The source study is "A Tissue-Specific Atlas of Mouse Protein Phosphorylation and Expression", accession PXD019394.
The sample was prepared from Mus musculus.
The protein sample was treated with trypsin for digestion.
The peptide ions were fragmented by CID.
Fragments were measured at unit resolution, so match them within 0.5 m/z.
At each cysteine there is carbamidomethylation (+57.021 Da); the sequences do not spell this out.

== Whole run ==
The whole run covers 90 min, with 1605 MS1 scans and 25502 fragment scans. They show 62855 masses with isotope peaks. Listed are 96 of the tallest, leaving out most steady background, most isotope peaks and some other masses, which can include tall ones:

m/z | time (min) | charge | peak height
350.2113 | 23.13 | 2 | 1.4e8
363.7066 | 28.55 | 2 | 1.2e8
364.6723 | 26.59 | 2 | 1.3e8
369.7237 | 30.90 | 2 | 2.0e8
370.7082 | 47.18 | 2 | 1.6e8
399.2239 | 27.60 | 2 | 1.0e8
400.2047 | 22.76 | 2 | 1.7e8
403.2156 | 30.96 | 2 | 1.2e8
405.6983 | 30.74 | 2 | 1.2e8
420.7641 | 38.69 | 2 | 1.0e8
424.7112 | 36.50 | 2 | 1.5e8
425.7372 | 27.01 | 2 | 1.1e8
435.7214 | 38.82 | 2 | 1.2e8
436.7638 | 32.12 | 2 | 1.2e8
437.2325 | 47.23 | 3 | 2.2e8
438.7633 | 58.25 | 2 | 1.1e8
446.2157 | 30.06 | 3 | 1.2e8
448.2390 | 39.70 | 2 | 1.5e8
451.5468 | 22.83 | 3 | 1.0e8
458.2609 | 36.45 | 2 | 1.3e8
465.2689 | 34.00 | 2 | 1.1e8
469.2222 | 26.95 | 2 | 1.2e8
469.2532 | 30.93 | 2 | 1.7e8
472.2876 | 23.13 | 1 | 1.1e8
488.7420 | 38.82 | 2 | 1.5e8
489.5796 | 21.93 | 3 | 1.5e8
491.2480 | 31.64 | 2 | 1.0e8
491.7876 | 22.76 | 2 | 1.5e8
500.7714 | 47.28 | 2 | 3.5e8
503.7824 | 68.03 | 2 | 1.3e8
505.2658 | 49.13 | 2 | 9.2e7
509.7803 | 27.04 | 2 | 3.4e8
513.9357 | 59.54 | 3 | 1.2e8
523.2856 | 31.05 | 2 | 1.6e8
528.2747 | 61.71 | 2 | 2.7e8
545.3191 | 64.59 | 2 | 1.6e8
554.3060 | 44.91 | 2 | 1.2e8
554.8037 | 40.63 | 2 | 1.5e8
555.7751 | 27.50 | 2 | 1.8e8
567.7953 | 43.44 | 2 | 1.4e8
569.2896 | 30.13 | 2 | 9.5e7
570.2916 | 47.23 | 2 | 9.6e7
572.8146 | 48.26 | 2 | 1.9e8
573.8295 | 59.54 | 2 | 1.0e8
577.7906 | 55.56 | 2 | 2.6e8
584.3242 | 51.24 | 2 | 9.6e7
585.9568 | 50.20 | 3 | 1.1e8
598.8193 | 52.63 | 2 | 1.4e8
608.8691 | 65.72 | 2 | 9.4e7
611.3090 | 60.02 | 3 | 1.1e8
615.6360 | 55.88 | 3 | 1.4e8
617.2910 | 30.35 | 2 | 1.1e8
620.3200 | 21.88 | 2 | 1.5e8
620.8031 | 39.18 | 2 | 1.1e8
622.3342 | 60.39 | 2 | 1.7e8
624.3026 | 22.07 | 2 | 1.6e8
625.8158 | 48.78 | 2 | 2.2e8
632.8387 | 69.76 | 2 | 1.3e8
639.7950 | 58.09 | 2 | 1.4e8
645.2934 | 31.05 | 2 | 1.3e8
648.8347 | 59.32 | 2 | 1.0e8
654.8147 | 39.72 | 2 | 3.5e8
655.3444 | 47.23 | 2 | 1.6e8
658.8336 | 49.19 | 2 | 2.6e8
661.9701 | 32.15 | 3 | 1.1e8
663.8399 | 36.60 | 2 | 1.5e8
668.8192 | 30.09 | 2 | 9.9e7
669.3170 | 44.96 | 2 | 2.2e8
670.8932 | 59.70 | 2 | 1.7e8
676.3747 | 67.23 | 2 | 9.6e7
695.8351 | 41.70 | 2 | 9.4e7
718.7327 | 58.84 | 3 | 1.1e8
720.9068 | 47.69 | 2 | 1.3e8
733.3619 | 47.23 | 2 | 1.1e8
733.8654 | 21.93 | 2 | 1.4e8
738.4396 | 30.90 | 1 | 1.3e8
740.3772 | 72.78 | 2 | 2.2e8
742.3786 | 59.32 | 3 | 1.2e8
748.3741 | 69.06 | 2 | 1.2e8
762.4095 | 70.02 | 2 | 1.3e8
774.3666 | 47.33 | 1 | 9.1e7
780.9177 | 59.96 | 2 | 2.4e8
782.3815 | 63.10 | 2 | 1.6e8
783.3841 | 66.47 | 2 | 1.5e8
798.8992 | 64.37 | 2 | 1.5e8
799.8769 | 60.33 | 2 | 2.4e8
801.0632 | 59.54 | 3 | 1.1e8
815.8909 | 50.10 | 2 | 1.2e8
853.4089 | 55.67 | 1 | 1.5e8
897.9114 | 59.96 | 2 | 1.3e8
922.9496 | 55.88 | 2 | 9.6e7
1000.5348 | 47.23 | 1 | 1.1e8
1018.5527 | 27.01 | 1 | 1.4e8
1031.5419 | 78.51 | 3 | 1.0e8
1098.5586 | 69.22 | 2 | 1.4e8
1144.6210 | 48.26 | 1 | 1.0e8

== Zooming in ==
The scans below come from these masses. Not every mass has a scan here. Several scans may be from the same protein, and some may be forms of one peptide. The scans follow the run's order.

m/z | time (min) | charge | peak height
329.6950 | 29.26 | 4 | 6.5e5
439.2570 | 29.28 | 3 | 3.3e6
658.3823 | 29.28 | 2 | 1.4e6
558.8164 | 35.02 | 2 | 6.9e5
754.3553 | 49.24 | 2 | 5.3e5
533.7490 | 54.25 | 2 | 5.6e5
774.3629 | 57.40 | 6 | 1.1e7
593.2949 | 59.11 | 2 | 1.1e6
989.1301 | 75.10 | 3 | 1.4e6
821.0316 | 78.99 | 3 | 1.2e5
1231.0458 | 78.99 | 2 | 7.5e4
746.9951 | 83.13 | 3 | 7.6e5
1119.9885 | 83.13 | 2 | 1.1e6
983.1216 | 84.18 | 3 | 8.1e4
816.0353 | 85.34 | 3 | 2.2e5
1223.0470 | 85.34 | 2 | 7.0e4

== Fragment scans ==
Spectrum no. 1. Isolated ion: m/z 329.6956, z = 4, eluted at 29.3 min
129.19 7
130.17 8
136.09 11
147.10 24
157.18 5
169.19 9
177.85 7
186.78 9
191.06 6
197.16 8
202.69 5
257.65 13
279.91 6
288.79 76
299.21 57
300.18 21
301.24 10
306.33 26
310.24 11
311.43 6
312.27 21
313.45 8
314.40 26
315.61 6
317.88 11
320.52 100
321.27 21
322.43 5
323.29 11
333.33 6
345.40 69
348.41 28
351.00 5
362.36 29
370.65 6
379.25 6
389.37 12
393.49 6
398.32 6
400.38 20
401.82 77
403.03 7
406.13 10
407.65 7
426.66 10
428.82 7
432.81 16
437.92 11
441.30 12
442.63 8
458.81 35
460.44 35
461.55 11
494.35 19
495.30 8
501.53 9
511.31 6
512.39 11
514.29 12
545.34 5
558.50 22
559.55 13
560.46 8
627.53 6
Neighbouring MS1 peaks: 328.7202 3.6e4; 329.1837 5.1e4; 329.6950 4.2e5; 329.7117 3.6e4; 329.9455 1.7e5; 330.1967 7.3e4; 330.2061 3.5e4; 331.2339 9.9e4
Sequences that fit:
1. KATVNLLGDEKK - 99%
From: Receptor expression-enhancing protein (Reep5, G3X8R0)
Matched peaks:
* 147.10 = y1+
* 288.79 = y5++
* 345.40 = y6++
* 401.82 = y7++
* 458.81 = y8++
* 400.38 = b4+
* 514.29 = b5+
* 257.65 = b5++
* 627.53 = b6+
* 314.40 = b6++

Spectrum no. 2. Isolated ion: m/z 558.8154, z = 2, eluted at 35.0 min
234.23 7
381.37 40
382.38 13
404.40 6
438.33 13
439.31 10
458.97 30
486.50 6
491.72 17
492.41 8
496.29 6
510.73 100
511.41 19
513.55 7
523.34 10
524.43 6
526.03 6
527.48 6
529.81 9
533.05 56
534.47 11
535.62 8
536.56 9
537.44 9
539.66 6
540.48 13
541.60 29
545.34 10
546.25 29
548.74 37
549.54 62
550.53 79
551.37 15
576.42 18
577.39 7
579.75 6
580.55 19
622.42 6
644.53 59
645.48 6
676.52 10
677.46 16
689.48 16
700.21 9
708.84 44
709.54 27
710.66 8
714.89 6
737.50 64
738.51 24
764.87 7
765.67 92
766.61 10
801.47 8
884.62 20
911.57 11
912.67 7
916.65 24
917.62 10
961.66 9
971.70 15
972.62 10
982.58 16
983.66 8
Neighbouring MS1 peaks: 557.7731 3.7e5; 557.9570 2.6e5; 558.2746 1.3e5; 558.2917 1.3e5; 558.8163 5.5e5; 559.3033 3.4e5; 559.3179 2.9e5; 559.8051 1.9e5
Sequences that fit: no peptide assigned

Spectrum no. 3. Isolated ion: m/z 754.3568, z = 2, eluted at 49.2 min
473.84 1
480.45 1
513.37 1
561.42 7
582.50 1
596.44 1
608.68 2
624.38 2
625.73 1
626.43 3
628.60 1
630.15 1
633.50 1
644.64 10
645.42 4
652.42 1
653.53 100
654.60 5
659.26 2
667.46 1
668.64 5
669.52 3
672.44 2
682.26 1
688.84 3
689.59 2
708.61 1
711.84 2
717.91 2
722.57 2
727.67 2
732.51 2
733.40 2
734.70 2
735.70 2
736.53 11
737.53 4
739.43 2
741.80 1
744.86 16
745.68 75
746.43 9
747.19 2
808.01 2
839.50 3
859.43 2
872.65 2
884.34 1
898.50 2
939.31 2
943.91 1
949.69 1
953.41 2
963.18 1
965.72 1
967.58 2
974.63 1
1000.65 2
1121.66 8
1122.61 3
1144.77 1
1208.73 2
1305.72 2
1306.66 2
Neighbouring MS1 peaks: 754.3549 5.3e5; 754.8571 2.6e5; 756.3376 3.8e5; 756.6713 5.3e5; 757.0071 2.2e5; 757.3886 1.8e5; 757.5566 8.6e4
Sequences that fit:
1. MAPSPANGAEMLYR - 99%
From: Receptor expression-enhancing protein (Reep5, G3X8R0)
Matched peaks:
* 839.50 = y7+
* 1121.66 = y10+
* 561.42 = y10++
* 1208.73 = y11+
* 653.53 = y12++
* 644.64 = y12-H2O++
* 745.68 = precursor-H2O++
* 1122.61 = y10+ isotope

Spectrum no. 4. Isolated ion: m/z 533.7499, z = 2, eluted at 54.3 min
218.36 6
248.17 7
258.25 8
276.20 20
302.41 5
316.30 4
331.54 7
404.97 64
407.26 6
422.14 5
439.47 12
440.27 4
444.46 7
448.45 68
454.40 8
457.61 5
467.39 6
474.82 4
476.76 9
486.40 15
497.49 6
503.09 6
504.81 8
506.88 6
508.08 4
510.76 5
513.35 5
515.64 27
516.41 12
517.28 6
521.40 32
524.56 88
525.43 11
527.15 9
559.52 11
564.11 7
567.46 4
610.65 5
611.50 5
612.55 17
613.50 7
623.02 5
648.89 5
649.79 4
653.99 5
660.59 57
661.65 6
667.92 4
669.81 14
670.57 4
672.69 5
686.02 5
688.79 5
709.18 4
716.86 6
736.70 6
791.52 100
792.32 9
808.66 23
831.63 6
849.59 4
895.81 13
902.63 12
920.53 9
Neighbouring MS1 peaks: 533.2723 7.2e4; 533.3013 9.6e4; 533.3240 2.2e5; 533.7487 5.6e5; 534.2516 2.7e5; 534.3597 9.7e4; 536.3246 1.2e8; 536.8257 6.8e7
Sequences that fit:
1. N(+0.98)CMTDLLAK - 99%
From: Receptor expression-enhancing protein (Reep5, G3X8R0)
Matched peaks:
* 218.36 = y2+
* 444.46 = y4+
* 559.52 = y5+
* 660.59 = y6+
* 791.52 = y7+
* 276.20 = b2+
* 407.26 = b3+
* 849.59 = b7+
* 920.53 = b8+
* 258.25 = b2-H2O+
* 248.17 = a2+
* 524.56 = precursor-H2O++
* 661.65 = y6+ isotope
* 792.32 = y7+ isotope

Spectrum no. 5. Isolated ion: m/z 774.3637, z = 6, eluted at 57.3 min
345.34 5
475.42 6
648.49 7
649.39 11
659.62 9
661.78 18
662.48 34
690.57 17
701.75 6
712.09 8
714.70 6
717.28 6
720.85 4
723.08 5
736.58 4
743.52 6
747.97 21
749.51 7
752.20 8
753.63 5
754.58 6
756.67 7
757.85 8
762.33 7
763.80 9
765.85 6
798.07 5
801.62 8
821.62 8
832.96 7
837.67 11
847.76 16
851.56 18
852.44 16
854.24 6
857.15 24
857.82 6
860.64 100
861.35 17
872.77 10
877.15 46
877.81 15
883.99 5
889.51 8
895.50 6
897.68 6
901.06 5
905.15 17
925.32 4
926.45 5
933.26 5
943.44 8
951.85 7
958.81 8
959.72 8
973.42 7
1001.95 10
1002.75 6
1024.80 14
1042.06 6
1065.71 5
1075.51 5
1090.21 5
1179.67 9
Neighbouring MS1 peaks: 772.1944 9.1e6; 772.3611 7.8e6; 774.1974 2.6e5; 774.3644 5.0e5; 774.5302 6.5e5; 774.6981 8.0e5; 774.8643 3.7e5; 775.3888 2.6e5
Sequences that fit:
1. DDDTQ(+0.98)WLTYWVVYGVFSIAEFFSDLFLSWFPFYYMLK picked at isotope +1 - 30%
2. DDDTQWLTYWVVYGVFSIAEFFSDLFLSWFPFYYMLK picked at isotope +2 - 20%
3. none of these - 50%
A deamidated peptide is hard to tell from a heavier isotope of the unmodified one.
From: Receptor expression-enhancing protein (Reep5, G3X8R0), if the peptide is right
Matched peaks, assuming the first:
* 717.28 = y5+
* 747.97 = y11++
* 762.33 = b6+
* 943.44 = y7-H2O+

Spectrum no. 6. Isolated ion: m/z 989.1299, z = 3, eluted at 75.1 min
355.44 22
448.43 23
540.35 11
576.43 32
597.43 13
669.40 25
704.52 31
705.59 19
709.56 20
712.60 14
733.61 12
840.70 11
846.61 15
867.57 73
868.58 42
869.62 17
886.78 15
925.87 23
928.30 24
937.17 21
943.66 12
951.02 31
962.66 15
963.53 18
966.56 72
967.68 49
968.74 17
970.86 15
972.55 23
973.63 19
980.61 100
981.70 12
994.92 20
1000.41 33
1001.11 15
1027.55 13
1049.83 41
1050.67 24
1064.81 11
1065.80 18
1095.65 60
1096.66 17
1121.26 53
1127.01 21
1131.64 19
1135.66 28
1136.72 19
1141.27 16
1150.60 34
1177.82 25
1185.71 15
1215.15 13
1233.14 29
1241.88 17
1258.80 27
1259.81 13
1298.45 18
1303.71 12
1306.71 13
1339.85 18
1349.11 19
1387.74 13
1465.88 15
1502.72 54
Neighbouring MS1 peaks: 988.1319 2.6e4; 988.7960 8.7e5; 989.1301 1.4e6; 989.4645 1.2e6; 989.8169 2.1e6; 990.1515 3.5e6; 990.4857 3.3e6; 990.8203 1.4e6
Sequences that fit:
1. QLIIEDPYYGNDSDFEVVYQQCLR picked at isotope +1 - 40%
2. QLIIEDPYYGN(+0.98)DSDFEVVYQQCLR - 30%
3. Q(+0.98)LIIEDPYYGNDSDFEVVYQQCLR - 5%
4. none of these - 25%
From: Low molecular weight phosphotyrosine protein phosphatase (Acp1, Q9D358), if the peptide is right
Matched peaks, assuming the first:
* 448.43 = y3+
* 576.43 = y4+
* 704.52 = y5+
* 867.57 = y6+
* 966.56 = y7+
* 1065.80 = y8+
* 1127.01 = y18++
* 355.44 = b3+
* 597.43 = b5+
* 712.60 = b6+
* 972.55 = b8+
* 1135.66 = b9+
* 1306.71 = b11+
* 1000.41 = b17++
* 1049.83 = b18++
* 868.58 = y6+ isotope
* 967.68 = y7+ isotope
* 1136.72 = b9+ isotope

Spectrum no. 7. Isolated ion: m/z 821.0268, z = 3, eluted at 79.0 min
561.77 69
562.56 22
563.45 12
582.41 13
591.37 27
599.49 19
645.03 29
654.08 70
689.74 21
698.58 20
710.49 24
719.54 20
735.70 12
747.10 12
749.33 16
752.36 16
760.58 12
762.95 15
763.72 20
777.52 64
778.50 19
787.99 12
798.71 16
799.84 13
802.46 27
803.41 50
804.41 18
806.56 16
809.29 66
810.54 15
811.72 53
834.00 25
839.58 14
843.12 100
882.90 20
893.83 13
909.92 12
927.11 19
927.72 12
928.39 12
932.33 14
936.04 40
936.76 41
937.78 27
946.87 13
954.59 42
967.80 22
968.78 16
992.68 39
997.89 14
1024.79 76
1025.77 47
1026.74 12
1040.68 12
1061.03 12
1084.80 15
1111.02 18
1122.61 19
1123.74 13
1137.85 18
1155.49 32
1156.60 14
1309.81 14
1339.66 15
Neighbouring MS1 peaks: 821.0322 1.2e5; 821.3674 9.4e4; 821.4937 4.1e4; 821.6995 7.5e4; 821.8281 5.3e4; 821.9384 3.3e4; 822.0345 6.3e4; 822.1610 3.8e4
Sequences that fit:
1. CGFLLWCM(+15.99)APSPAN(+0.98)GAEMLYR - 98%
From: Receptor expression-enhancing protein (Reep5, G3X8R0)
Matched peaks:
* 582.41 = y4+
* 839.58 = y7+
* 954.59 = y8+
* 561.77 = y10++
* 654.08 = y12++
* 689.74 = y13++
* 762.95 = y14++
* 843.12 = y15++
* 936.04 = y16++
* 992.68 = y17++
* 591.37 = b5+
* 777.52 = b6+
* 1155.49 = b9+
* 1339.66 = b11+
* 1122.61 = y10+ or y19++
* 778.50 = b6+ isotope
* 1156.60 = b9+ isotope

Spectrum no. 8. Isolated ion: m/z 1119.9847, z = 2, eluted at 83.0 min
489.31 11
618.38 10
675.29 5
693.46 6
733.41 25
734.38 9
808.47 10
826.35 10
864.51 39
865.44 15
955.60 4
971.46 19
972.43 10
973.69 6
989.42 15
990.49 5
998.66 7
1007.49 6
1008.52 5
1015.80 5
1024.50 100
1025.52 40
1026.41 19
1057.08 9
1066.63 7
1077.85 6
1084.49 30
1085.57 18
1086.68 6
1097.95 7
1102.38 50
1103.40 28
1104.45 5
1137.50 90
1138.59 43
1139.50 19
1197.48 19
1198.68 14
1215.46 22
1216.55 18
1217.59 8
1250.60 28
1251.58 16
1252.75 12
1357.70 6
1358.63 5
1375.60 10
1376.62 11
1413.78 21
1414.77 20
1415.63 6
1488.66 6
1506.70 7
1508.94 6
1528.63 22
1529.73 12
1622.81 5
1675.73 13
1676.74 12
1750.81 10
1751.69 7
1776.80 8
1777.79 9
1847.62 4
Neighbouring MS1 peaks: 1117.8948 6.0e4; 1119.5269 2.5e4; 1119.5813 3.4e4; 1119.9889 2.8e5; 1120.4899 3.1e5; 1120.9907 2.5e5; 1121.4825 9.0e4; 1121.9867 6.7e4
Sequences that fit:
1. EDFATFDYILCMDESNLR - 99%
From: Low molecular weight phosphotyrosine protein phosphatase (Acp1, Q9D358)
Matched peaks:
* 489.31 = y4+
* 618.38 = y5+
* 733.41 = y6+
* 864.51 = y7+
* 1024.50 = y8+
* 1137.50 = y9+
* 1250.60 = y10+
* 1413.78 = y11+
* 1528.63 = y12+
* 1675.73 = y13+
* 1776.80 = y14+
* 826.35 = b7+
* 989.42 = b8+
* 1102.38 = b9+
* 1215.46 = b10+
* 1375.60 = b11+
* 1506.70 = b12+
* 1750.81 = b14+
* 1007.49 = y8-NH3+
* 693.46 = b6-H2O+
* 808.47 = b7-H2O+
* 971.46 = b8-H2O+
* 1084.49 = b9-H2O+
* 1197.48 = b10-H2O+
* 1357.70 = b11-H2O+
* 1488.66 = b12-H2O+
* 734.38 = y6+ isotope
* 865.44 = y7+ isotope
* 972.43 = b8-H2O+ isotope
* 990.49 = b8+ isotope
* 1025.52 = y8+ isotope
* 1085.57 = b9-H2O+ isotope
* 1103.40 = b9+ isotope
* 1138.59 = y9+ isotope
* 1198.68 = b10-H2O+ isotope
* 1216.55 = b10+ isotope
* 1251.58 = y10+ isotope
* 1358.63 = b11-H2O+ isotope
* 1414.77 = y11+ isotope
* 1529.73 = y12+ isotope
* 1676.74 = y13+ isotope
* 1751.69 = b14+ isotope
* 1777.79 = y14+ isotope

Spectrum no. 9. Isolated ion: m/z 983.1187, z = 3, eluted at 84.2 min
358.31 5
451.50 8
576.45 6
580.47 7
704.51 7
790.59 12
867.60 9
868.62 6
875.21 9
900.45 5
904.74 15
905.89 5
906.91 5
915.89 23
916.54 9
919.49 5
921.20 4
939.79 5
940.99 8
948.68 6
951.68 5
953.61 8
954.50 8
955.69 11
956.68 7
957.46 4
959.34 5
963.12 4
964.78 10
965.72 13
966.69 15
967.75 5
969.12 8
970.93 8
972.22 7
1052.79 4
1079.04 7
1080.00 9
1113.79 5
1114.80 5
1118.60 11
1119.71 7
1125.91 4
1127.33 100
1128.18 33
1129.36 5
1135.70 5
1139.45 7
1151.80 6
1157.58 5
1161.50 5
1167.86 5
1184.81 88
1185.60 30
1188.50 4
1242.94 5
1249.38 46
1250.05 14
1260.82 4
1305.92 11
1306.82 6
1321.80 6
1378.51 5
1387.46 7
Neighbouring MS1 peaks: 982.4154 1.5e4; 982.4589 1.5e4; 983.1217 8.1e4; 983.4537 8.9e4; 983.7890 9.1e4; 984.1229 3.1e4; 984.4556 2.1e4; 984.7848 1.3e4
Sequences that fit:
1. (-17.03)-QLIIEDPYYGNDSDFEVVYQQCLR - 90%
From: Low molecular weight phosphotyrosine protein phosphatase (Acp1, Q9D358)
Matched peaks:
* 576.45 = y4+
* 704.51 = y5+
* 867.60 = y6+
* 966.69 = y7+
* 915.89 = y15++
* 1127.33 = y18++
* 1184.81 = y19++
* 1249.38 = y20++
* 1305.92 = y21++
* 451.50 = b4+
* 580.47 = b5+
* 955.69 = b8+
* 1387.46 = b23++
* 948.68 = y7-H2O+
* 1113.79 = b19-H2O++
* 1321.80 = b22-H2O++
* 956.68 = b8+ isotope
* 967.75 = y7+ isotope

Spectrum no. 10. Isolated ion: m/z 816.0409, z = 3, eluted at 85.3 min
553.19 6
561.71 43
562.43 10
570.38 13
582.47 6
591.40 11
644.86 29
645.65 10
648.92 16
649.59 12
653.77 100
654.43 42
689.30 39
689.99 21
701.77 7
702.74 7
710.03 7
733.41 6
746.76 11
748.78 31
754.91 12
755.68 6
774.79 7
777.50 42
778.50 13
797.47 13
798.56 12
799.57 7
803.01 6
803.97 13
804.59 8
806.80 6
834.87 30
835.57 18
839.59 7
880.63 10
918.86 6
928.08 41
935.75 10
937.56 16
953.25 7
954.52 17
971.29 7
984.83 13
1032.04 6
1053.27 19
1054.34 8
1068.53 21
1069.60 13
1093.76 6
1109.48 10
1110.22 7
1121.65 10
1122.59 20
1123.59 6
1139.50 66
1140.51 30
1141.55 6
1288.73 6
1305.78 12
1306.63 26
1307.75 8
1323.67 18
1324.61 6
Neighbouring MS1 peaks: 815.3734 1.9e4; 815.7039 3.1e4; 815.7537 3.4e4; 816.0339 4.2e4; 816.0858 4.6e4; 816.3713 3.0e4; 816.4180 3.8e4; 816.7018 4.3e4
Sequences that fit:
1. CGFLLWCMAPSPAN(+0.98)GAEMLYR picked at isotope +1 - 90%
From: Receptor expression-enhancing protein (Reep5, G3X8R0)
Matched peaks:
* 582.47 = y4+
* 839.59 = y7+
* 954.52 = y8+
* 1122.59 = y10+
* 561.71 = y10++
* 1306.63 = y12+
* 653.77 = y12++
* 689.30 = y13++
* 754.91 = y14++
* 834.87 = y15++
* 928.08 = y16++
* 984.83 = y17++
* 591.40 = b5+
* 777.50 = b6+
* 937.56 = b7+
* 1068.53 = b8+
* 1139.50 = b9+
* 1323.67 = b11+
* 803.97 = b14++
* 1288.73 = y12-H2O+
* 644.86 = y12-H2O++
* 1032.04 = y18-H2O++
* 778.50 = b6+ isotope
* 1069.60 = b8+ isotope
* 1123.59 = y10+ isotope
* 1140.51 = b9+ isotope
* 1307.75 = y12+ isotope
* 1324.61 = b11+ isotope

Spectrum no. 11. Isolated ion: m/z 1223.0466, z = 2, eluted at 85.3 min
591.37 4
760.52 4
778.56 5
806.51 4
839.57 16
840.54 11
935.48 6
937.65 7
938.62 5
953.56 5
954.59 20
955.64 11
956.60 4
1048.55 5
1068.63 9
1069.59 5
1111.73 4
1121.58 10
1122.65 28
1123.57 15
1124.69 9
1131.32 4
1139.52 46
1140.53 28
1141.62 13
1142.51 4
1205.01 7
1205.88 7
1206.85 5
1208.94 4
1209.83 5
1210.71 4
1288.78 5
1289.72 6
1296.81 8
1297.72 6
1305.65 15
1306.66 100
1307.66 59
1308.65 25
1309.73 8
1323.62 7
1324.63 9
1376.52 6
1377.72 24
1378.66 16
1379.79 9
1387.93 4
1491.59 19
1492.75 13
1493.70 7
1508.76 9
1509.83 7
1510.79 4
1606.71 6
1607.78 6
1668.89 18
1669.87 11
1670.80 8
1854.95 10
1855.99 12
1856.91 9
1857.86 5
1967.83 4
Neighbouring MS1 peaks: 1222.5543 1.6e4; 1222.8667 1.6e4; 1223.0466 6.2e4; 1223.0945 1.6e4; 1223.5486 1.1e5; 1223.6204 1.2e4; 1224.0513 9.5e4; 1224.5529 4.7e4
Compared with scan 7, this peptide measures about 15.98 Da lighter. Recurring here: scan 7's b5+, y7+ and y8+. Shifted by that mass: scan 7's b9+ to 1139.52, b11+ to 1323.62.
Sequences that fit:
1. CGFLLWCMAPSPAN(+0.98)GAEMLYR - 90%
From: Receptor expression-enhancing protein (Reep5, G3X8R0)
Matched peaks:
* 839.57 = y7+
* 954.59 = y8+
* 1122.65 = y10+
* 1306.66 = y12+
* 1377.72 = y13+
* 1508.76 = y14+
* 1668.89 = y15+
* 1854.95 = y16+
* 591.37 = b5+
* 1068.63 = b8+
* 1139.52 = b9+
* 1323.62 = b11+
* 1606.71 = b14+
* 1288.78 = y12-H2O+
* 1289.72 = y12-NH3+
* 1121.58 = b9-H2O+
* 1305.65 = b11-H2O+
* 1111.73 = a9+
* 840.54 = y7+ isotope
* 955.64 = y8+ isotope
* 1069.59 = b8+ isotope
* 1123.57 = y10+ isotope
* 1140.53 = b9+ isotope
* 1307.66 = y12+ isotope
* 1378.66 = y13+ isotope
* 1509.83 = y14+ isotope
* 1607.78 = b14+ isotope
* 1669.87 = y15+ isotope
* 1855.99 = y16+ isotope

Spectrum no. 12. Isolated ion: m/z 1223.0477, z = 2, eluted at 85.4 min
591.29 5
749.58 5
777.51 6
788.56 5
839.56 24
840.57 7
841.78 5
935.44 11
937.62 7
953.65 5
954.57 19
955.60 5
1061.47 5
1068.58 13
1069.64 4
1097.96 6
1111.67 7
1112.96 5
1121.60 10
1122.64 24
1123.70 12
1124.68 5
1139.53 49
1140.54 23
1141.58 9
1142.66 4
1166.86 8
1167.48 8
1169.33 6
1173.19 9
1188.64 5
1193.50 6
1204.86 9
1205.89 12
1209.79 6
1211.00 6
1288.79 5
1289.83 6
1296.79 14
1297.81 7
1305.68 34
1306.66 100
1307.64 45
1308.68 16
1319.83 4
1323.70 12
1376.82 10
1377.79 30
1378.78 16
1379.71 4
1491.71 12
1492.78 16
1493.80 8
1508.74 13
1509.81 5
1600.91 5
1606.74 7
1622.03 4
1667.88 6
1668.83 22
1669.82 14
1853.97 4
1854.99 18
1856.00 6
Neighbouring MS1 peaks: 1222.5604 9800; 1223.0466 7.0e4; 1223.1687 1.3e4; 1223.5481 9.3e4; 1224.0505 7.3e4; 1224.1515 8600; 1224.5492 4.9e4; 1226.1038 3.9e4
Same precursor as scan 11 and at about the same time. Recurring here: that scan's y7+, y8+, y10+, y12+, y13+, y14+, y15+ and y16+.
Sequences that fit:
1. CGFLLWCMAPSPAN(+0.98)GAEMLYR - 90%
From: Receptor expression-enhancing protein (Reep5, G3X8R0)
Matched peaks:
* 839.56 = y7+
* 954.57 = y8+
* 1122.64 = y10+
* 1209.79 = y11+
* 1306.66 = y12+
* 1377.79 = y13+
* 1508.74 = y14+
* 1668.83 = y15+
* 1854.99 = y16+
* 591.29 = b5+
* 777.51 = b6+
* 1068.58 = b8+
* 1139.53 = b9+
* 1323.70 = b11+
* 1491.71 = b13+
* 1606.74 = b14+
* 1288.79 = y12-H2O+
* 1289.83 = y12-NH3+
* 1121.60 = b9-H2O+
* 1305.68 = b11-H2O+
* 749.58 = a6+
* 1111.67 = a9+
* 840.57 = y7+ isotope
* 955.60 = y8+ isotope
* 1069.64 = b8+ isotope
* 1123.70 = y10+ isotope
* 1140.54 = b9+ isotope
* 1307.64 = y12+ isotope
* 1378.78 = y13+ isotope
* 1509.81 = y14+ isotope
* 1669.82 = y15+ isotope
* 1856.00 = y16+ isotope

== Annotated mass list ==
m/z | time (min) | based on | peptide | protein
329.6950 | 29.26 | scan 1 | KATVNLLGDEKK | Reep5
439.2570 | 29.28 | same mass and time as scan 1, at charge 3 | KATVNLLGDEKK | Reep5
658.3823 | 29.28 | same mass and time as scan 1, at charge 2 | KATVNLLGDEKK | Reep5
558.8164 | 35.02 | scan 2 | unknown | -
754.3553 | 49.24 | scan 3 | MAPSPANGAEMLYR | Reep5
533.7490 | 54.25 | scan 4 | N(+0.98)CMTDLLAK | Reep5
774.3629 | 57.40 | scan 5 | DDDTQ(+0.98)WLTYWVVYGVFSIAEFFSDLFLSWFPFYYMLK picked at isotope +1 (only a guess) | Reep5, if the peptide is right
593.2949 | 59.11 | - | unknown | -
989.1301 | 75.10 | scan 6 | QLIIEDPYYGNDSDFEVVYQQCLR picked at isotope +1 (only a guess) | Acp1, if the peptide is right
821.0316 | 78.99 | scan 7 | CGFLLWCM(+15.99)APSPAN(+0.98)GAEMLYR | Reep5
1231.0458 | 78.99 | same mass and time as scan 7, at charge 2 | CGFLLWCM(+15.99)APSPAN(+0.98)GAEMLYR | Reep5
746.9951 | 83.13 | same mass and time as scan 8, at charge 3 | EDFATFDYILCMDESNLR | Acp1
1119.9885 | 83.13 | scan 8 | EDFATFDYILCMDESNLR | Acp1
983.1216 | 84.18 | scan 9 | (-17.03)-QLIIEDPYYGNDSDFEVVYQQCLR | Acp1
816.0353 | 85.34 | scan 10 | CGFLLWCMAPSPAN(+0.98)GAEMLYR picked at isotope +1 | Reep5
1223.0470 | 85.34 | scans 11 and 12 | CGFLLWCMAPSPAN(+0.98)GAEMLYR | Reep5

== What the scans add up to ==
- Scans 1, 3, 4, 7, 10, 11 and 12: 4 peptides of Receptor expression-enhancing protein (Reep5, G3X8R0). These scans cover residues 17-25, 118-138 and 176-187 of its 189 residues. Scan 5 may belong here too.
- Scans 8 and 9: 2 peptides of Low molecular weight phosphotyrosine protein phosphatase (Acp1, Q9D358). These scans cover residues 81-98 and 125-148 of its 158 residues. Scan 6 may belong here too.